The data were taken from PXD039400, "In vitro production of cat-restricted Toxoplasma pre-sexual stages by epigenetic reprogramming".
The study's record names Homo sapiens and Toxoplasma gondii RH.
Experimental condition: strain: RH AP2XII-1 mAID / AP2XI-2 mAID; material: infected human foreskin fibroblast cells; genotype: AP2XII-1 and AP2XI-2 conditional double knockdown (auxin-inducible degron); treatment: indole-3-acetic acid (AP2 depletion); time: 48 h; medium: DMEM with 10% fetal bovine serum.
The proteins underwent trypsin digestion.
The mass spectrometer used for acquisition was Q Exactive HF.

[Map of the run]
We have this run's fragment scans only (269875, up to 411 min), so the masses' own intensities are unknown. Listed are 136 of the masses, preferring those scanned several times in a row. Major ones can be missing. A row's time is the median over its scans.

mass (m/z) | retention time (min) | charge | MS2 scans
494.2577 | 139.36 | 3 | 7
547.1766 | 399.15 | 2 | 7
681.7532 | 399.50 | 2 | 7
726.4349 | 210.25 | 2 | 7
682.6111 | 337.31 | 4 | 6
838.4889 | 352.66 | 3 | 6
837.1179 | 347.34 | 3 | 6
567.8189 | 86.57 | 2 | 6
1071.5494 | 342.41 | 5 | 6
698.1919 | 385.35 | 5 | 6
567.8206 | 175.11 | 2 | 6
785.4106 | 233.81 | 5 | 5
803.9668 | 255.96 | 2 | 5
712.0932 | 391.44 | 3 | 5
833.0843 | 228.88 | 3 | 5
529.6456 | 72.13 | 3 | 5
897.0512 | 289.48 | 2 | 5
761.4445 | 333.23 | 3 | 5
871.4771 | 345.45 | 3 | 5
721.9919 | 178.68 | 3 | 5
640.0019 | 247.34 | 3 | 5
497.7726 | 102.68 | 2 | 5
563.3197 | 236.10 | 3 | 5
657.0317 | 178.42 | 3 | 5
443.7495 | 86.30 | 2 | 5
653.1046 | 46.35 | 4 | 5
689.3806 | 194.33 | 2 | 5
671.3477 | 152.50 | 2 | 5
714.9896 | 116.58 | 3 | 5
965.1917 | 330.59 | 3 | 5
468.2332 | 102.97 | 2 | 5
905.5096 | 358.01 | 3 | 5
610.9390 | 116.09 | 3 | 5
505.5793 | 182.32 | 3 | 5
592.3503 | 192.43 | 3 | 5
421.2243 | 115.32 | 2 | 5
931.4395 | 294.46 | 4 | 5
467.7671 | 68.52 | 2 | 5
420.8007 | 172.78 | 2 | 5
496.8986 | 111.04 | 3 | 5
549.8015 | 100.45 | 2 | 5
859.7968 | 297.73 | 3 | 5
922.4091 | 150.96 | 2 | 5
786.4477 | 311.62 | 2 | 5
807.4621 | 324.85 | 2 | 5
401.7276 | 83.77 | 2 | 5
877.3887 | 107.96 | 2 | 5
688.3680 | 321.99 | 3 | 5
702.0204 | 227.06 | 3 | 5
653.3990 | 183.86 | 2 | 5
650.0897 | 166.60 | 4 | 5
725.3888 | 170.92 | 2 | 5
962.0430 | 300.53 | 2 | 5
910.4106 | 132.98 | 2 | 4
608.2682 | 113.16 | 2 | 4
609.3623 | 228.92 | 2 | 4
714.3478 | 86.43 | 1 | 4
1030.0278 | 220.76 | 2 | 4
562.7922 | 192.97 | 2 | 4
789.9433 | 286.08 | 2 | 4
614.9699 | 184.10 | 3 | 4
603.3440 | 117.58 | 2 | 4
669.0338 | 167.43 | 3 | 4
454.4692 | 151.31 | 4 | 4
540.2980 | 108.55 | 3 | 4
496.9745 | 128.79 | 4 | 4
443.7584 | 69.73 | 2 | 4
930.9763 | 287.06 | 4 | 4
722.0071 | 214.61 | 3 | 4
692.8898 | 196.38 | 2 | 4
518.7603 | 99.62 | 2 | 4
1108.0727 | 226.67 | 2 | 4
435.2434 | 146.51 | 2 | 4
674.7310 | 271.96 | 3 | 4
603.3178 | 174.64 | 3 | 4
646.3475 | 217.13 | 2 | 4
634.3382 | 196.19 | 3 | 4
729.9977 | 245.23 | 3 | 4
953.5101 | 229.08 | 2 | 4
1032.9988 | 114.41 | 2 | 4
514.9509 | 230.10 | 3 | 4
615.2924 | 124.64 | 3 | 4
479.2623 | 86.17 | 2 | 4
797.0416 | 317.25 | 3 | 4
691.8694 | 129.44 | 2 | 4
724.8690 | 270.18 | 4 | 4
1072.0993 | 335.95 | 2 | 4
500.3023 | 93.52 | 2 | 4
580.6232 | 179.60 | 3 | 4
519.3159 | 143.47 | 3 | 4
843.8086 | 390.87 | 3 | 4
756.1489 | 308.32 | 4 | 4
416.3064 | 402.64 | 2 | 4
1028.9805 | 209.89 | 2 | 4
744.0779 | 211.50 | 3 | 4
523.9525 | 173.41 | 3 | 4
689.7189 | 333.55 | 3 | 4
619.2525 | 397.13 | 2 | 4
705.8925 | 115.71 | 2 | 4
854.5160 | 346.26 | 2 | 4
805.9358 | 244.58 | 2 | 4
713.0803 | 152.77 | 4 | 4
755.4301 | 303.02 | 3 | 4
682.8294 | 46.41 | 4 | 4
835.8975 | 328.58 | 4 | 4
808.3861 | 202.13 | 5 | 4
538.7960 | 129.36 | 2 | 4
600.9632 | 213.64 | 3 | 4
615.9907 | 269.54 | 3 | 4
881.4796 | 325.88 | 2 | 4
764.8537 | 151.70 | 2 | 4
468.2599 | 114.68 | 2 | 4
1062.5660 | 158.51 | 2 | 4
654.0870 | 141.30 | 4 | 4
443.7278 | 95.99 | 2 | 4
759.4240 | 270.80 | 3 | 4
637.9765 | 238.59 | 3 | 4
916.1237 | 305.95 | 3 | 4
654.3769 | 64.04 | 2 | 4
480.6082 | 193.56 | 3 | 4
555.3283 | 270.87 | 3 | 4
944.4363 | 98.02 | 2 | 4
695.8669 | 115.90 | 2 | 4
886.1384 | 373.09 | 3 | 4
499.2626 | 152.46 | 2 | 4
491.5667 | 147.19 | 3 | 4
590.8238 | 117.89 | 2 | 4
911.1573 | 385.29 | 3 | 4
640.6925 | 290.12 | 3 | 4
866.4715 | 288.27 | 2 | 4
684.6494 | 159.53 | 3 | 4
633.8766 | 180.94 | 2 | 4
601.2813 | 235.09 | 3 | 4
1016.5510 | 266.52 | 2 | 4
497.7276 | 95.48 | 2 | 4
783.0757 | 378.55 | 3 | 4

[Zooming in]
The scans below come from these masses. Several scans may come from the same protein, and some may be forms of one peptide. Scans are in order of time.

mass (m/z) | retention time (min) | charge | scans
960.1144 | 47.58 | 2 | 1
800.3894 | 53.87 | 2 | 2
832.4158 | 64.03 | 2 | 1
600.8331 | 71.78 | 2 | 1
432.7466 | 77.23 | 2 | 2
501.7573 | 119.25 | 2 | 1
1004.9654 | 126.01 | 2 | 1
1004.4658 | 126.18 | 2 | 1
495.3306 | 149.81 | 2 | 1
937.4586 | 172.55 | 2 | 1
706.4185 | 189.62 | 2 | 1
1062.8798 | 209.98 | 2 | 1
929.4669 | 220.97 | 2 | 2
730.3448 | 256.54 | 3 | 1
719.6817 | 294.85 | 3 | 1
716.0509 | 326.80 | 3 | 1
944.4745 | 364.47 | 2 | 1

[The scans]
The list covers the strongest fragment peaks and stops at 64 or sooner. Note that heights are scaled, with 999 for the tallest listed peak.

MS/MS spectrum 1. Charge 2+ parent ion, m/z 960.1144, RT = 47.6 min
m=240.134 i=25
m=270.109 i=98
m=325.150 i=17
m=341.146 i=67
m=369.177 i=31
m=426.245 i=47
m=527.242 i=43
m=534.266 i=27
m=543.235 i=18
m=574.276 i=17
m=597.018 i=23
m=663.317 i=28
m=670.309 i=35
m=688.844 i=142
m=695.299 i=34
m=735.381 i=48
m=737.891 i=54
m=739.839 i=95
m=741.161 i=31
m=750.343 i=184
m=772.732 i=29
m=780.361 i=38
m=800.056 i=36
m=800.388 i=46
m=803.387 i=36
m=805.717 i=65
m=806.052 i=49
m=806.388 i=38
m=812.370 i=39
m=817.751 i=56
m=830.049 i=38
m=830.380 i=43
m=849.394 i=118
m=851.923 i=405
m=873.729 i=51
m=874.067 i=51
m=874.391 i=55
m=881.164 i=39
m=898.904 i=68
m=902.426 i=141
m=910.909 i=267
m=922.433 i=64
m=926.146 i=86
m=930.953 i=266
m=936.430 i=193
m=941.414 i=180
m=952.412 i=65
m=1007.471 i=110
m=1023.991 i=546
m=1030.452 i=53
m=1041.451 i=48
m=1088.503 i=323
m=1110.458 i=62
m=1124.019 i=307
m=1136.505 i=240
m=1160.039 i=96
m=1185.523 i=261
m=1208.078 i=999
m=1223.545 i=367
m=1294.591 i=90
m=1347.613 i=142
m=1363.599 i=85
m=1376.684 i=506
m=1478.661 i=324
Likeliest peptide: no reliable match

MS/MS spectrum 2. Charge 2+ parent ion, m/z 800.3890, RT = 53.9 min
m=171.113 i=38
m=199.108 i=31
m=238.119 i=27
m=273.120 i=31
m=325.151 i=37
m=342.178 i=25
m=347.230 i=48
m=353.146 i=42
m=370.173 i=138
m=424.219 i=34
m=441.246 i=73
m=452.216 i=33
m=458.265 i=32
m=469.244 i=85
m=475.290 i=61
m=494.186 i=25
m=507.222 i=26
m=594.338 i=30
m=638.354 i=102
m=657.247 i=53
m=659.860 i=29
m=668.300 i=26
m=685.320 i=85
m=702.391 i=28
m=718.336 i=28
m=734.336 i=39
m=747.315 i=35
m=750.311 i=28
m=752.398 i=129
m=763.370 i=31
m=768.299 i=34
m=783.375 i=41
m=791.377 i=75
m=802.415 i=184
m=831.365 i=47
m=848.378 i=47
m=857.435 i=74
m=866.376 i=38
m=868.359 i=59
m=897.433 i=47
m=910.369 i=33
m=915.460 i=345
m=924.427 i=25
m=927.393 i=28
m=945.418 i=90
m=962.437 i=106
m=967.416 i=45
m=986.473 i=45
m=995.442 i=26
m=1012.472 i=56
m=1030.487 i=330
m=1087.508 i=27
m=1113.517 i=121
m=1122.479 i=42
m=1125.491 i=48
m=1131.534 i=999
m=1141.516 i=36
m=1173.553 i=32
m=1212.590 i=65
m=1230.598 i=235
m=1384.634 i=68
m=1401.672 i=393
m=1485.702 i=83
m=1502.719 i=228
Likeliest peptide: PTGNVTDYNYQTVK [confident]
Ions assigned: 171.113 = a2, 199.108 = b2, 238.119 = b3-18, 273.120 = int(TGN), 342.178 = a4, 347.230 = y3, 353.146 = b4-17, 370.173 = b4, 441.246 = a5, 452.216 = b5-17, 458.265 = y4-17, 469.244 = b5, 475.290 = y4, 507.222 = int(NYQT), 638.354 = y5, 685.320 = b7, 752.398 = y6, 791.377 = precursor-18^2, 848.378 = b8, 915.460 = y7, 1012.472 = y8-18, 1030.487 = y8, 1113.517 = y9-18, 1125.491 = b10, 1131.534 = y9, 1212.590 = y10-18, 1230.598 = y10, 1384.634 = y12-17, 1401.672 = y12, 1485.702 = y13-17, 1502.719 = y13

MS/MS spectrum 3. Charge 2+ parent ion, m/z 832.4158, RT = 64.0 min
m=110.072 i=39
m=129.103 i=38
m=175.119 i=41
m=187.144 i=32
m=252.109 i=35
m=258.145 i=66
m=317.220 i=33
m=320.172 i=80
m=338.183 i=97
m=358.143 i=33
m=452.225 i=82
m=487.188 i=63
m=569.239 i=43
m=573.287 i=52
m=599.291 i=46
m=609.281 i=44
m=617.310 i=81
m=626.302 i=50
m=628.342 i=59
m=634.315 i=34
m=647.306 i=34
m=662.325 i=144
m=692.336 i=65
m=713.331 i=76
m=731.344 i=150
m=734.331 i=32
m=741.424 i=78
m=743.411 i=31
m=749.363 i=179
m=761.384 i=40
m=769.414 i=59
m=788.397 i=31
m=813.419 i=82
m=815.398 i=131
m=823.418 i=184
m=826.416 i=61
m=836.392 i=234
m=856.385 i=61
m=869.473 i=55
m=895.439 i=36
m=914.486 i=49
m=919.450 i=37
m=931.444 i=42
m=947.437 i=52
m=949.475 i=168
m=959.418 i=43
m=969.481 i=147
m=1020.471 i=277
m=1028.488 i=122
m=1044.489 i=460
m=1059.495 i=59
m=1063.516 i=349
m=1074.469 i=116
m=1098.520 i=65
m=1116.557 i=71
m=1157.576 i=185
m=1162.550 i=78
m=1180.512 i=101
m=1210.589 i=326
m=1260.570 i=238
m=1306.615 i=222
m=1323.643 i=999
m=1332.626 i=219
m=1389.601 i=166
Likeliest peptide: SIHNFNLSGGC[+57.0215]SLQK isolated at M+2 [confident]
Ions assigned: 110.072 = immonium H, 129.103 = y1-18, 258.145 = y2-17, 320.172 = b3-18, 338.183 = b3, 452.225 = b4, 599.291 = b5, 617.310 = y5-18, 692.336 = y6, 713.331 = b6, 731.344 = y13^2, 749.363 = y7, 826.416 = b7, 836.392 = y8, 895.439 = b8-18, 949.475 = y9, 1063.516 = y10, 1210.589 = y11, 1306.615 = y12-18

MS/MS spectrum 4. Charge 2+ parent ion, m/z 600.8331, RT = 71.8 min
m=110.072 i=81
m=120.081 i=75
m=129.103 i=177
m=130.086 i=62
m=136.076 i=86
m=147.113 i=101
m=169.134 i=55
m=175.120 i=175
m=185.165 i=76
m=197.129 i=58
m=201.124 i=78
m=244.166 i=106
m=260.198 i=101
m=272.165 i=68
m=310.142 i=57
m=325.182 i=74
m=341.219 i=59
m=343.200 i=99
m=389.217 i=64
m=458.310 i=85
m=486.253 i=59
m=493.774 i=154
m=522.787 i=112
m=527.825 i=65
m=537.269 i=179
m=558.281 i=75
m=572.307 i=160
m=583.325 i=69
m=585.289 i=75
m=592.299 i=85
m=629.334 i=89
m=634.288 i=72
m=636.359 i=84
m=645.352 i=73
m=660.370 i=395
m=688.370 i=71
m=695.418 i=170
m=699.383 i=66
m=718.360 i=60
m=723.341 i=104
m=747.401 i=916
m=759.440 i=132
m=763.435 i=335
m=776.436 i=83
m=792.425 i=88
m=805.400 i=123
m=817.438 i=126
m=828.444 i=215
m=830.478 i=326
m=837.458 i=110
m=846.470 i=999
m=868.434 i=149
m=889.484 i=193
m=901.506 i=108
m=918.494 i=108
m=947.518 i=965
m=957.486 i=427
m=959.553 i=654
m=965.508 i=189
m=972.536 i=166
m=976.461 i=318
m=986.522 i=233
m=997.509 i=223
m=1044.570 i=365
Likeliest peptide: GVPTVSSDVLAR [probable]
Ions assigned: 129.103 = a2, 175.120 = y1, 458.310 = y4, 522.787 = y10^2, 660.370 = y6, 747.401 = y7, 846.470 = y8, 947.518 = y9, 1044.570 = y10

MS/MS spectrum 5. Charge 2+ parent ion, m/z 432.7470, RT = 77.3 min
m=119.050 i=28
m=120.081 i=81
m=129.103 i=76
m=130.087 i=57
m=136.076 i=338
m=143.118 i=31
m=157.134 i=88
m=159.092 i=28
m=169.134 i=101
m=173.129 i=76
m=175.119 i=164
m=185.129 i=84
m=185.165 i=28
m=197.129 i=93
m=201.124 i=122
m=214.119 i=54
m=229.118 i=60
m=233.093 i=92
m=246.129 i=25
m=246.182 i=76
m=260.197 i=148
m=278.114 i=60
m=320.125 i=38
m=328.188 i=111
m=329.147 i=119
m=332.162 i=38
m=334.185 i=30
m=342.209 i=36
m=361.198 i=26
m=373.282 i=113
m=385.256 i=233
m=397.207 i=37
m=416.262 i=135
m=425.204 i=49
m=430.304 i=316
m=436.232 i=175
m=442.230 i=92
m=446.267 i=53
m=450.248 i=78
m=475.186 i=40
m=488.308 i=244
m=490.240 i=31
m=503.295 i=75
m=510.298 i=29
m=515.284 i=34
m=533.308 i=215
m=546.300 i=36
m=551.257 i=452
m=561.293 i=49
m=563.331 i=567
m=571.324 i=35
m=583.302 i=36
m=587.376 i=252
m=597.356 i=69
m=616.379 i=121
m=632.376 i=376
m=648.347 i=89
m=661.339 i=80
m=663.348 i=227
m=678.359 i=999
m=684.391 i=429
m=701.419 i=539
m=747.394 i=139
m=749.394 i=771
Likeliest peptide: YNVDLLK [confident]
Ions assigned: 129.103 = y1-18, 130.087 = y1-17, 136.076 = immonium Y, 260.197 = y2, 278.114 = b2, 328.188 = int(VDL), 329.147 = int(NVD), 342.209 = y6-18^2, 373.282 = y3, 442.230 = int(NVDL), 475.186 = b4-17, 488.308 = y4, 587.376 = y5, 684.391 = y6-17, 701.419 = y6

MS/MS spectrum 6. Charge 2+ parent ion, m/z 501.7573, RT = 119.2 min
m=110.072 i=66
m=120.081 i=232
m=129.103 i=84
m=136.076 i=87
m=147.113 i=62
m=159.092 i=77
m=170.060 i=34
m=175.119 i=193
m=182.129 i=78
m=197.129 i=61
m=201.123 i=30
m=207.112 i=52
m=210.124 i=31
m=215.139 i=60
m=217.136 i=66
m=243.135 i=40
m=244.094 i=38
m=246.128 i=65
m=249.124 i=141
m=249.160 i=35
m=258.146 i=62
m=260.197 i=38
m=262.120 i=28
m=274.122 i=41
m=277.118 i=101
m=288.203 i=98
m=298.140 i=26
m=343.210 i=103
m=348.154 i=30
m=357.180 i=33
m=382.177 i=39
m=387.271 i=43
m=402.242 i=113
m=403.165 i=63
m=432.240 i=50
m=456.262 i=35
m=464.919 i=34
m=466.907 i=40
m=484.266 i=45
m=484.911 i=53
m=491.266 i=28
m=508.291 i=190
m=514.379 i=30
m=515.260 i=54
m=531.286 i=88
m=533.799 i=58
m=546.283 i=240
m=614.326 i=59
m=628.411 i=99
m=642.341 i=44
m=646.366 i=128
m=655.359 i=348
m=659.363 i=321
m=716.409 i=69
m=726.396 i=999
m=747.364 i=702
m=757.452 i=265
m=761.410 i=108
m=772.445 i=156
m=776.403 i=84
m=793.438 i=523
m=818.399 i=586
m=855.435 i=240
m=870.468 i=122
Likeliest peptide: FEAFYLGR [confident]
Ions assigned: 120.081 = immonium F, 136.076 = immonium Y, 175.119 = y1, 249.124 = a2, 277.118 = b2, 348.154 = b3, 382.177 = int(AFY), 491.266 = y4-17, 508.291 = y4, 655.359 = y5, 726.396 = y6, 855.435 = y7

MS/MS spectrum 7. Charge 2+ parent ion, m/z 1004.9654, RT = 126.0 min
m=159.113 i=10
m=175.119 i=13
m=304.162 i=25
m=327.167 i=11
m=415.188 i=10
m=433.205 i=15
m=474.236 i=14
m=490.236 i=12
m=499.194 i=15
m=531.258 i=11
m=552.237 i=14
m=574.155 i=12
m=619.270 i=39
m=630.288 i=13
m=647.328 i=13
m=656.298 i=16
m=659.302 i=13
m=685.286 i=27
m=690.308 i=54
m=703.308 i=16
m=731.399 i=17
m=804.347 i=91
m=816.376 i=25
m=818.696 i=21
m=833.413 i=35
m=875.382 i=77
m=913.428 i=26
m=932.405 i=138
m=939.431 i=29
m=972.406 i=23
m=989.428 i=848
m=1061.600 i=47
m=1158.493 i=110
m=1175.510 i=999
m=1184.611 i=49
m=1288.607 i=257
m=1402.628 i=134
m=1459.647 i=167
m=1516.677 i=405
Likeliest peptide: SVGTFGGNLWGGANAGEEER isolated at M+1 [confident]
Ions assigned: 159.113 = a2, 175.119 = y1, 304.162 = y2, 327.167 = b4-18, 415.188 = y3-18, 433.205 = y3, 474.236 = b5-18, 531.258 = b6-18, 619.270 = y5, 690.308 = y6, 703.308 = b8-17, 804.347 = y7, 816.376 = b9-17, 833.413 = b9, 875.382 = y8, 932.405 = y9, 972.406 = y10-17, 989.428 = y10, 1158.493 = y11-17, 1175.510 = y11, 1288.607 = y12, 1402.628 = y13, 1459.647 = y14, 1516.677 = y15

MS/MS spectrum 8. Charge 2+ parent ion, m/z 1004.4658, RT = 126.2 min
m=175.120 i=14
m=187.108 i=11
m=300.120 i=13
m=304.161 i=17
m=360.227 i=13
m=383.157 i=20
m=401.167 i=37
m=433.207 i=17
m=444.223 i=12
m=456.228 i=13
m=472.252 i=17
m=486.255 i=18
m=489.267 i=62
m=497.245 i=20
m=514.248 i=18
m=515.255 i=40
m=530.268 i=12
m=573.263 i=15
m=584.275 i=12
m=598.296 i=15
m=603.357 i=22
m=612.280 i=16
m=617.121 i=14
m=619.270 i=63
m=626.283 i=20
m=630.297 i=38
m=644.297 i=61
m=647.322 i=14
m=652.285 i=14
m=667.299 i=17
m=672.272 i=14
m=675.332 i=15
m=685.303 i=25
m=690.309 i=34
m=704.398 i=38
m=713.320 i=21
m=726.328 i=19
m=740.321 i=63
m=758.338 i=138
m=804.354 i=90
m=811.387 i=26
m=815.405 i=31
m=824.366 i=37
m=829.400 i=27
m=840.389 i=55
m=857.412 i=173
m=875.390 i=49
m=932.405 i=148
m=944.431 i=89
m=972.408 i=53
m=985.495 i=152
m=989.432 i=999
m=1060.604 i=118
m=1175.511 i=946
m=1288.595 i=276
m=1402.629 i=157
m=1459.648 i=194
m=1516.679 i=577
Likeliest peptide: SVGTFGGNLWGGANAGEEER [confident]
Ions assigned: 175.120 = y1, 187.108 = b2, 304.161 = y2, 433.207 = y3, 619.270 = y5, 690.309 = y6, 804.354 = y7, 815.405 = b9-18, 875.390 = y8, 932.405 = y9, 972.408 = y10-17, 989.432 = y10, 1175.511 = y11, 1288.595 = y12, 1402.629 = y13, 1459.648 = y14, 1516.679 = y15

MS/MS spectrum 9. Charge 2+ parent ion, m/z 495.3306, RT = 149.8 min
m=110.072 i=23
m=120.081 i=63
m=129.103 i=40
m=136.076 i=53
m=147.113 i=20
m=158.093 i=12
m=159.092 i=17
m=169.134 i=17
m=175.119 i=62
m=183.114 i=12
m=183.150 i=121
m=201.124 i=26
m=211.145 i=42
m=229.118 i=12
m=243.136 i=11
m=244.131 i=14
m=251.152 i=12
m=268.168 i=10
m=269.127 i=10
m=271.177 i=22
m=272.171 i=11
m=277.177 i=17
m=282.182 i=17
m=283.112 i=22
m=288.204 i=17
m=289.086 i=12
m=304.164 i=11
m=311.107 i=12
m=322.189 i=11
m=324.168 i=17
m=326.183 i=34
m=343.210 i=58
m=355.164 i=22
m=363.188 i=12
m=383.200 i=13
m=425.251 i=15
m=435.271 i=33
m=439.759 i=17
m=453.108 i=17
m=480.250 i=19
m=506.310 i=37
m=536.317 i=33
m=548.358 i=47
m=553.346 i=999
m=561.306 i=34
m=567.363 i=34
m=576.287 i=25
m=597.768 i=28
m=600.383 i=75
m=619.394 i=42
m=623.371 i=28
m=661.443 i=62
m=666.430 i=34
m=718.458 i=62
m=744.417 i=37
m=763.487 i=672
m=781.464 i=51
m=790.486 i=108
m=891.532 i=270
Likeliest peptide: LIPIPLPAR [confident]
Ions assigned: 158.093 = y1-17, 175.119 = y1, 183.150 = int(IP-28), 211.145 = int(IP), 277.177 = y5^2, 282.182 = int(LPA), 326.183 = y3-17, 343.210 = y3, 536.317 = y5-17, 553.346 = y5, 666.430 = y6, 763.487 = y7

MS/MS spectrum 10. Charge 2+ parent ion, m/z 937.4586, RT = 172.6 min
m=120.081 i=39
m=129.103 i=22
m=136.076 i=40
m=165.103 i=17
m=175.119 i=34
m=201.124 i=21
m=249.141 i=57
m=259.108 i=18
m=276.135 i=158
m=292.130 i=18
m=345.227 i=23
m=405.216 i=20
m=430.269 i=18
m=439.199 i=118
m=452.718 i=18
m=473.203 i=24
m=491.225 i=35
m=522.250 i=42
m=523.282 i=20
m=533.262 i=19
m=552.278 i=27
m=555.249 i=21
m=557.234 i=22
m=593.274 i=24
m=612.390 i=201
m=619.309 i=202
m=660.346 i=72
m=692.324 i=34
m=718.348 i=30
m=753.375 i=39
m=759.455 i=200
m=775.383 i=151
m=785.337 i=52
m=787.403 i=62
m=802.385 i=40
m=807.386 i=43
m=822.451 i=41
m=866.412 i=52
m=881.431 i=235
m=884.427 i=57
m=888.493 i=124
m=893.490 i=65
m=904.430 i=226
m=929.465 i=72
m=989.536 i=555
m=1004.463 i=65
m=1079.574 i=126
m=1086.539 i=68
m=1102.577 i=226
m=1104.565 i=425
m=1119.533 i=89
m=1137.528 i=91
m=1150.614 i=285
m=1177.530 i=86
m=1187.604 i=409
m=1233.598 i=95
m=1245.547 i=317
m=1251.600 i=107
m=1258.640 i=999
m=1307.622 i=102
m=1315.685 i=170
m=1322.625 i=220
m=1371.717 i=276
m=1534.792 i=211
Likeliest peptide: FQYIAM[+15.9949]DTEFPGIVAR [confident]
Ions assigned: 120.081 = immonium F, 136.076 = immonium Y, 175.119 = y1, 259.108 = b2-17, 276.135 = b2, 345.227 = y3, 405.216 = int(QYI), 439.199 = b3, 552.278 = b4, 612.390 = y6, 759.455 = y7, 888.493 = y8, 989.536 = y9, 1086.539 = y10-18, 1104.565 = y10, 1187.604 = y11-64, 1233.598 = y11-18, 1251.600 = y11, 1258.640 = y12-64, 1322.625 = y12, 1534.792 = y14-64

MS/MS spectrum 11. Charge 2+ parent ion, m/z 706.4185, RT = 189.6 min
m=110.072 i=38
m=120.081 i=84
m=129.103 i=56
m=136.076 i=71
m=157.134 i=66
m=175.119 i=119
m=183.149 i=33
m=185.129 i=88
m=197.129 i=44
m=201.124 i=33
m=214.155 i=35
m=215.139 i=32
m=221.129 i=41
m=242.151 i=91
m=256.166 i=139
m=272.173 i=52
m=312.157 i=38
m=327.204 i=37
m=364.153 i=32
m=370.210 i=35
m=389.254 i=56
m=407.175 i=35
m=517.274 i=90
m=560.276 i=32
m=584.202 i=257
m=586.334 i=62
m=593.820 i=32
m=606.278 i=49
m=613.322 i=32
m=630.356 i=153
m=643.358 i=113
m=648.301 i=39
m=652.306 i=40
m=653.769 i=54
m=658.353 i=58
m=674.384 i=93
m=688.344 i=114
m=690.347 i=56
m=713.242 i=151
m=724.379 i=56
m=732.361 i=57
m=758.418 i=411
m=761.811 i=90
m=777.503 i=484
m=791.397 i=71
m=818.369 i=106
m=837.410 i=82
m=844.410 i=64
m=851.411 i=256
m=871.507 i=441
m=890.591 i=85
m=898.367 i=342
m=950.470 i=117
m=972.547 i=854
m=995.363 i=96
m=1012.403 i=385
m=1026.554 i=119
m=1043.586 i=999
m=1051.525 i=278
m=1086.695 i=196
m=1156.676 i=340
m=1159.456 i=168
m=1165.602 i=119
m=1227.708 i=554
Likeliest peptide: AIALATLQIINDR [confident]
Ions assigned: 157.134 = a2, 175.119 = y1, 185.129 = b2, 197.129 = int(TL-18), 214.155 = int(LQ-28), 215.139 = int(TL), 242.151 = int(LQ), 256.166 = b3, 517.274 = y4, 630.356 = y5, 758.418 = y6, 871.507 = y7, 972.547 = y8, 1026.554 = y9-17, 1043.586 = y9, 1156.676 = y10, 1227.708 = y11

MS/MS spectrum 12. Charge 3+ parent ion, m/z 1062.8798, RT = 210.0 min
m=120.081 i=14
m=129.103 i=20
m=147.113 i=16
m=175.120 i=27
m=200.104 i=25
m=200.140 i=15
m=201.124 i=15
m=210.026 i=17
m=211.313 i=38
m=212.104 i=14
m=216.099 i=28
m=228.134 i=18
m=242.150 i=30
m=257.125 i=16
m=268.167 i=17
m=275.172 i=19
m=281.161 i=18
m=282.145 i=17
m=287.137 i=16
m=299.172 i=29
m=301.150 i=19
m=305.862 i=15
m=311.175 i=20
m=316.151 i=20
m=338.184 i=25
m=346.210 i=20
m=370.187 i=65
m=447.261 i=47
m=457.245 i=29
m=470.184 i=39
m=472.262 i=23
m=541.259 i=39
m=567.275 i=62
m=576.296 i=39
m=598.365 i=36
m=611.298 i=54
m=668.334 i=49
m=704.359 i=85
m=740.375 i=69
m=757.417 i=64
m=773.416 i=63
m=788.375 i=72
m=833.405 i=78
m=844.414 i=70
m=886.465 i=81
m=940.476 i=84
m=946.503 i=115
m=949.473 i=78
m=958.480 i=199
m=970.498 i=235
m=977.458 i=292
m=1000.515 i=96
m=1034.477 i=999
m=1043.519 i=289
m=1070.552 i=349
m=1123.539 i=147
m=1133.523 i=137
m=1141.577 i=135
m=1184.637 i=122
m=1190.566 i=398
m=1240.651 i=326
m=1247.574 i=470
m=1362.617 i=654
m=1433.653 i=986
Likeliest peptide: SQATQGLAGSGLLVLQQVAN[+0.9840]GGVGSGEGAETAGAK isolated at M+2 [probable]
Ions assigned: 129.103 = y1-18, 147.113 = y1, 200.104 = int(QA), 200.140 = y2-18, 201.124 = y2-17, 216.099 = b2, 228.134 = int(QV), 242.150 = int(LQ), 257.125 = int(QQ), 275.172 = y3, 287.137 = b3, 299.172 = int(QGL), 301.150 = int(QAT), 346.210 = y4, 447.261 = y5, 567.275 = y13^2, 576.296 = y6, 668.334 = b7-18, 704.359 = y8, 833.405 = y9, 977.458 = y11, 1034.477 = y12, 1184.637 = b13, 1190.566 = y14, 1247.574 = y15, 1362.617 = y16, 1433.653 = y17

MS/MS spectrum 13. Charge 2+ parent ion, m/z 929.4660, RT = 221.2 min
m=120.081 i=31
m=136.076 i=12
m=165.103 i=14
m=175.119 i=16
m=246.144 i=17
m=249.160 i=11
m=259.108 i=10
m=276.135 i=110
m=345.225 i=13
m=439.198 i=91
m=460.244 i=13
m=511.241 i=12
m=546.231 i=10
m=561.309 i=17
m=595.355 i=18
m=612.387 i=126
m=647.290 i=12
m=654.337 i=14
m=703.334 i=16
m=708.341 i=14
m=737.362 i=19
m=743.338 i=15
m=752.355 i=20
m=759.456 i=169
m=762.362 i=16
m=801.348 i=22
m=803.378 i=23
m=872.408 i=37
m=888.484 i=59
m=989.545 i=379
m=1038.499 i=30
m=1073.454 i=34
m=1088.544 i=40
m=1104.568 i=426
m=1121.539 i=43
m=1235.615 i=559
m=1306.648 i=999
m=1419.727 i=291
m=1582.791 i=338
Relative to scan 10, the neutral mass is about 15.99 Da lighter. Recurring here: scan 10's b3, y1, y3, y6, y7, y8, y9 and y10. Moved by the same mass: scan 10's y11 to 1235.615, y12 to 1306.648.
Likeliest peptide: FQYIAMDTEFPGIVAR [confident]
Ions assigned: 120.081 = immonium F, 136.076 = immonium Y, 175.119 = y1, 259.108 = b2-17, 276.135 = b2, 345.225 = y3, 439.198 = b3, 595.355 = y6-17, 612.387 = y6, 759.456 = y7, 888.484 = y8, 989.545 = y9, 1104.568 = y10, 1235.615 = y11, 1306.648 = y12, 1419.727 = y13, 1582.791 = y14

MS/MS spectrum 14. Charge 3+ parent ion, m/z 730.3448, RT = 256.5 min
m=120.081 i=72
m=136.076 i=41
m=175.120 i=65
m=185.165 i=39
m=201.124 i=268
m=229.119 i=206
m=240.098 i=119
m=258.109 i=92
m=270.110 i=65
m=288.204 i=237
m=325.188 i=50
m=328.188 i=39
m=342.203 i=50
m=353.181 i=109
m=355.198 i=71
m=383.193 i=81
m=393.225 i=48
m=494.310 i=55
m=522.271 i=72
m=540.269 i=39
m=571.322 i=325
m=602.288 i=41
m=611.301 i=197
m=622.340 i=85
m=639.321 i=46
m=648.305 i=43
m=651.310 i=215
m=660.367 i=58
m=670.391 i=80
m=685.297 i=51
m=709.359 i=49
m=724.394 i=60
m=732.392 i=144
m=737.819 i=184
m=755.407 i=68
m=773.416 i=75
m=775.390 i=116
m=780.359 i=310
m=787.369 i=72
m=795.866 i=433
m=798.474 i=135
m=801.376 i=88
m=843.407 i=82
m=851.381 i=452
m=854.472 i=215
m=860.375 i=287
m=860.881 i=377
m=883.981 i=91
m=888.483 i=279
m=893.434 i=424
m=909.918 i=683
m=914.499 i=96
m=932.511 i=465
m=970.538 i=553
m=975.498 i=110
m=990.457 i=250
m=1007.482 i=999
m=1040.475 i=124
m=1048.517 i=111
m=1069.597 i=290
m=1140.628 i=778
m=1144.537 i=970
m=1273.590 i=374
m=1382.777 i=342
Likeliest peptide: EQIVEVW[+31.9898]EHNLEEEFAR [probable]
Ions assigned: 120.081 = immonium F, 175.120 = y1, 201.124 = int(VE-28), 229.119 = int(VE), 240.098 = b2-18, 258.109 = b2, 328.188 = int(VEV), 342.203 = int(IVE), 353.181 = b3-18, 393.225 = y3, 522.271 = y4, 651.310 = y5, 737.819 = y11-17^2, 780.359 = y6, 795.866 = y12^2, 851.381 = y13-18^2, 860.375 = y13^2, 860.881 = y13^2+i, 893.434 = y7, 909.918 = y14^2, 990.457 = y8-17, 1007.482 = y8, 1144.537 = y9, 1273.590 = y10

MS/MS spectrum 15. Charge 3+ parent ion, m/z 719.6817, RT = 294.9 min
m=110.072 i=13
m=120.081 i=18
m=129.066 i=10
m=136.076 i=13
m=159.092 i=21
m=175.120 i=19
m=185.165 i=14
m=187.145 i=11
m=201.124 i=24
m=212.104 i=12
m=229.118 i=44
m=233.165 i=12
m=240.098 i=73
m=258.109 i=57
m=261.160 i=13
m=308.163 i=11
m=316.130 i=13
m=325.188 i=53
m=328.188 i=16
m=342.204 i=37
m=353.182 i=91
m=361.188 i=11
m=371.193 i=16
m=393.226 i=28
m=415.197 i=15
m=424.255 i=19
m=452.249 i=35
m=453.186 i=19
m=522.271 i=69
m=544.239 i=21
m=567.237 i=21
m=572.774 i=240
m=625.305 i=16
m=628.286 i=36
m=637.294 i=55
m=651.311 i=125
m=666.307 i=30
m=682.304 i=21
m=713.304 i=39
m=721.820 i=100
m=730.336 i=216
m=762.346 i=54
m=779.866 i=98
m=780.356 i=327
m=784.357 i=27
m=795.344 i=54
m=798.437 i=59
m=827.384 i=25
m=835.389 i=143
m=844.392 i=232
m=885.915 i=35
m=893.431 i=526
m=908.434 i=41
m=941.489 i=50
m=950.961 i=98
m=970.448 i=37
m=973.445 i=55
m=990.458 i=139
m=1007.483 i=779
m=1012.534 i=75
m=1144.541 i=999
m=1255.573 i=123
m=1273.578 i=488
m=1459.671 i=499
Against scan 14, the neutral mass is about 31.99 Da lighter. Shared peaks include that scan's y3, y4, y5, y6, y7, y8, y9 and y10. Shifted by that mass, divided by the ion's charge: that scan's y12^2 to 779.866, y13^2 to 844.392.
Likeliest peptide: EQIVEVWEHNLEEEFAR [confident]
Ions assigned: 110.072 = immonium H, 120.081 = immonium F, 159.092 = immonium W, 175.120 = y1, 201.124 = int(VE-28), 229.118 = int(VE), 240.098 = b2-18, 258.109 = b2, 316.130 = int(WE), 328.188 = int(VEV), 342.204 = int(IVE), 353.182 = b3-18, 371.193 = b3, 393.226 = y3, 415.197 = int(EVW), 452.249 = b4-18, 453.186 = int(WEH), 522.271 = y4, 544.239 = int(EVWE), 567.237 = int(WEHN), 572.774 = y9^2, 628.286 = y10-18^2, 637.294 = y10^2, 651.311 = y5, 721.820 = y11-17^2, 730.336 = y11^2, 762.346 = y6-18, 779.866 = y12^2, 780.356 = y6, 835.389 = y13-18^2, 844.392 = y13^2, 893.431 = y7, 990.458 = y8-17, 1007.483 = y8, 1144.541 = y9, 1255.573 = y10-18, 1273.578 = y10, 1459.671 = y11

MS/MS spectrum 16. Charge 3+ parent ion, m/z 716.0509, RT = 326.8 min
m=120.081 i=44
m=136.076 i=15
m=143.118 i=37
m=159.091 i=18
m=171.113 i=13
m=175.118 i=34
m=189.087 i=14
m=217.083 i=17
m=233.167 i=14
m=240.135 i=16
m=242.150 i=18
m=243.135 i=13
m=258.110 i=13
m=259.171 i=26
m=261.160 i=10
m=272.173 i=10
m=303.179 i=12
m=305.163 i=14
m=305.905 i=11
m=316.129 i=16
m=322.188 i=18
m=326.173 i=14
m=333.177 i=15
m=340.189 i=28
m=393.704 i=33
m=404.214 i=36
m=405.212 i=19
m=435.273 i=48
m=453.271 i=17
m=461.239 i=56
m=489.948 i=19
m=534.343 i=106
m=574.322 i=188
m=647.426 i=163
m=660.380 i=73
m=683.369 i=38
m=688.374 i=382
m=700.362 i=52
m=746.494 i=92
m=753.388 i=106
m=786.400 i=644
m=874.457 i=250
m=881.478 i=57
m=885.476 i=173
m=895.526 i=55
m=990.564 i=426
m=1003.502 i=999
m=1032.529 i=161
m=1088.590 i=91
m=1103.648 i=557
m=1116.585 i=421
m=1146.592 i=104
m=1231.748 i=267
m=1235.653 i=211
Likeliest peptide: GLSEAEAEQKLDEVLVLFR [confident]
Ions assigned: 120.081 = immonium F, 143.118 = a2, 171.113 = b2, 175.118 = y1, 240.135 = b3-18, 305.163 = y2-17, 322.188 = y2, 435.273 = y3, 534.343 = y4, 647.426 = y5, 746.494 = y6, 990.564 = y8, 1103.648 = y9, 1231.748 = y10

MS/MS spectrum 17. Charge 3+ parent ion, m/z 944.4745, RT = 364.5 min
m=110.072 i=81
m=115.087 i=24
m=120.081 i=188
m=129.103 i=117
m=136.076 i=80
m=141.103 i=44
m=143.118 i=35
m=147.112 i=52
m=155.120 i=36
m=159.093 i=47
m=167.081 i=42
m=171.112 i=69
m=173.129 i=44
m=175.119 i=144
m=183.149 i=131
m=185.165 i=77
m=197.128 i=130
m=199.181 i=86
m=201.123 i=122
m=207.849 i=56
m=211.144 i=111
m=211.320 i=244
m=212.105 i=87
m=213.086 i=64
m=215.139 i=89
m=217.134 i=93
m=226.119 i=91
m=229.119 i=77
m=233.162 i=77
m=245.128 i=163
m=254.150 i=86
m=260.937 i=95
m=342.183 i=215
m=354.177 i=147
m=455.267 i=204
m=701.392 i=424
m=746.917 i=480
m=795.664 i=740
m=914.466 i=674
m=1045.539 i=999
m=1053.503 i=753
Likeliest peptide: not identified

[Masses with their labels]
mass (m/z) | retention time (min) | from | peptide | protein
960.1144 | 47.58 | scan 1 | no label | -
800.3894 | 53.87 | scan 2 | PTGNVTDYNYQTVK | poly(A)-specific ribonuclease (V4Z9T3)
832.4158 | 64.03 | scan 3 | SIHNFNLSGGC[+57.0215]SLQK isolated at M+2 | poly(A)-specific ribonuclease (V4Z9T3)
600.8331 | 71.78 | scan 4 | GVPTVSSDVLAR | Uncharacterized protein (A0A0F7V275)
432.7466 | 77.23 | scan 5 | YNVDLLK | poly(A)-specific ribonuclease (V4Z9T3)
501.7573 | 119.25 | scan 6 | FEAFYLGR | Cullin 3, putative (A0A125YVZ7)
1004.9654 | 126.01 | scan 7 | SVGTFGGNLWGGANAGEEER isolated at M+1 | poly(A)-specific ribonuclease (V4Z9T3)
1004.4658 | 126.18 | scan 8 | SVGTFGGNLWGGANAGEEER | poly(A)-specific ribonuclease (V4Z9T3)
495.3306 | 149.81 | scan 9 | LIPIPLPAR | Uncharacterized protein (A0A0F7V275)
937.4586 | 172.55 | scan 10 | FQYIAM[+15.9949]DTEFPGIVAR | poly(A)-specific ribonuclease (V4Z9T3)
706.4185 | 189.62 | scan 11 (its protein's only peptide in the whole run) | AIALATLQIINDR | EXT2 (rests on one peptide)
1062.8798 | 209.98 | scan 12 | SQATQGLAGSGLLVLQQVAN[+0.9840]GGVGSGEGAETAGAK isolated at M+2 | poly(A)-specific ribonuclease (V4Z9T3)
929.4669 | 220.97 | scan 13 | FQYIAMDTEFPGIVAR | poly(A)-specific ribonuclease (V4Z9T3)
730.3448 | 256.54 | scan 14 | EQIVEVW[+31.9898]EHNLEEEFAR | poly(A)-specific ribonuclease (V4Z9T3)
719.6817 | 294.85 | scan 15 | EQIVEVWEHNLEEEFAR | poly(A)-specific ribonuclease (V4Z9T3)
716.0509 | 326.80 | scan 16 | GLSEAEAEQKLDEVLVLFR | Cullin 3, putative (A0A125YVZ7)
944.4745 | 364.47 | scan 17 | no label | -

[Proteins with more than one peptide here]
- Scans 2, 3, 5, 7, 8, 10, 12, 13, 14 and 15: 7 peptides of poly(A)-specific ribonuclease (BN1205_074125, V4Z9T3, Toxoplasma gondii). These scans cover residues 9-25, 33-69, 197-211 and 552-606 of its 617 residues.
- Scans 4 and 9: 2 peptides of Uncharacterized protein (BN1205_066460, A0A0F7V275, Toxoplasma gondii). These scans cover residues 70-78 and 87-98 of its 459 residues.
- Scans 6 and 16: 2 peptides of Cullin 3, putative (BN1205_047650, A0A125YVZ7, Toxoplasma gondii). These scans cover residues 442-460 and 694-701 of its 930 residues.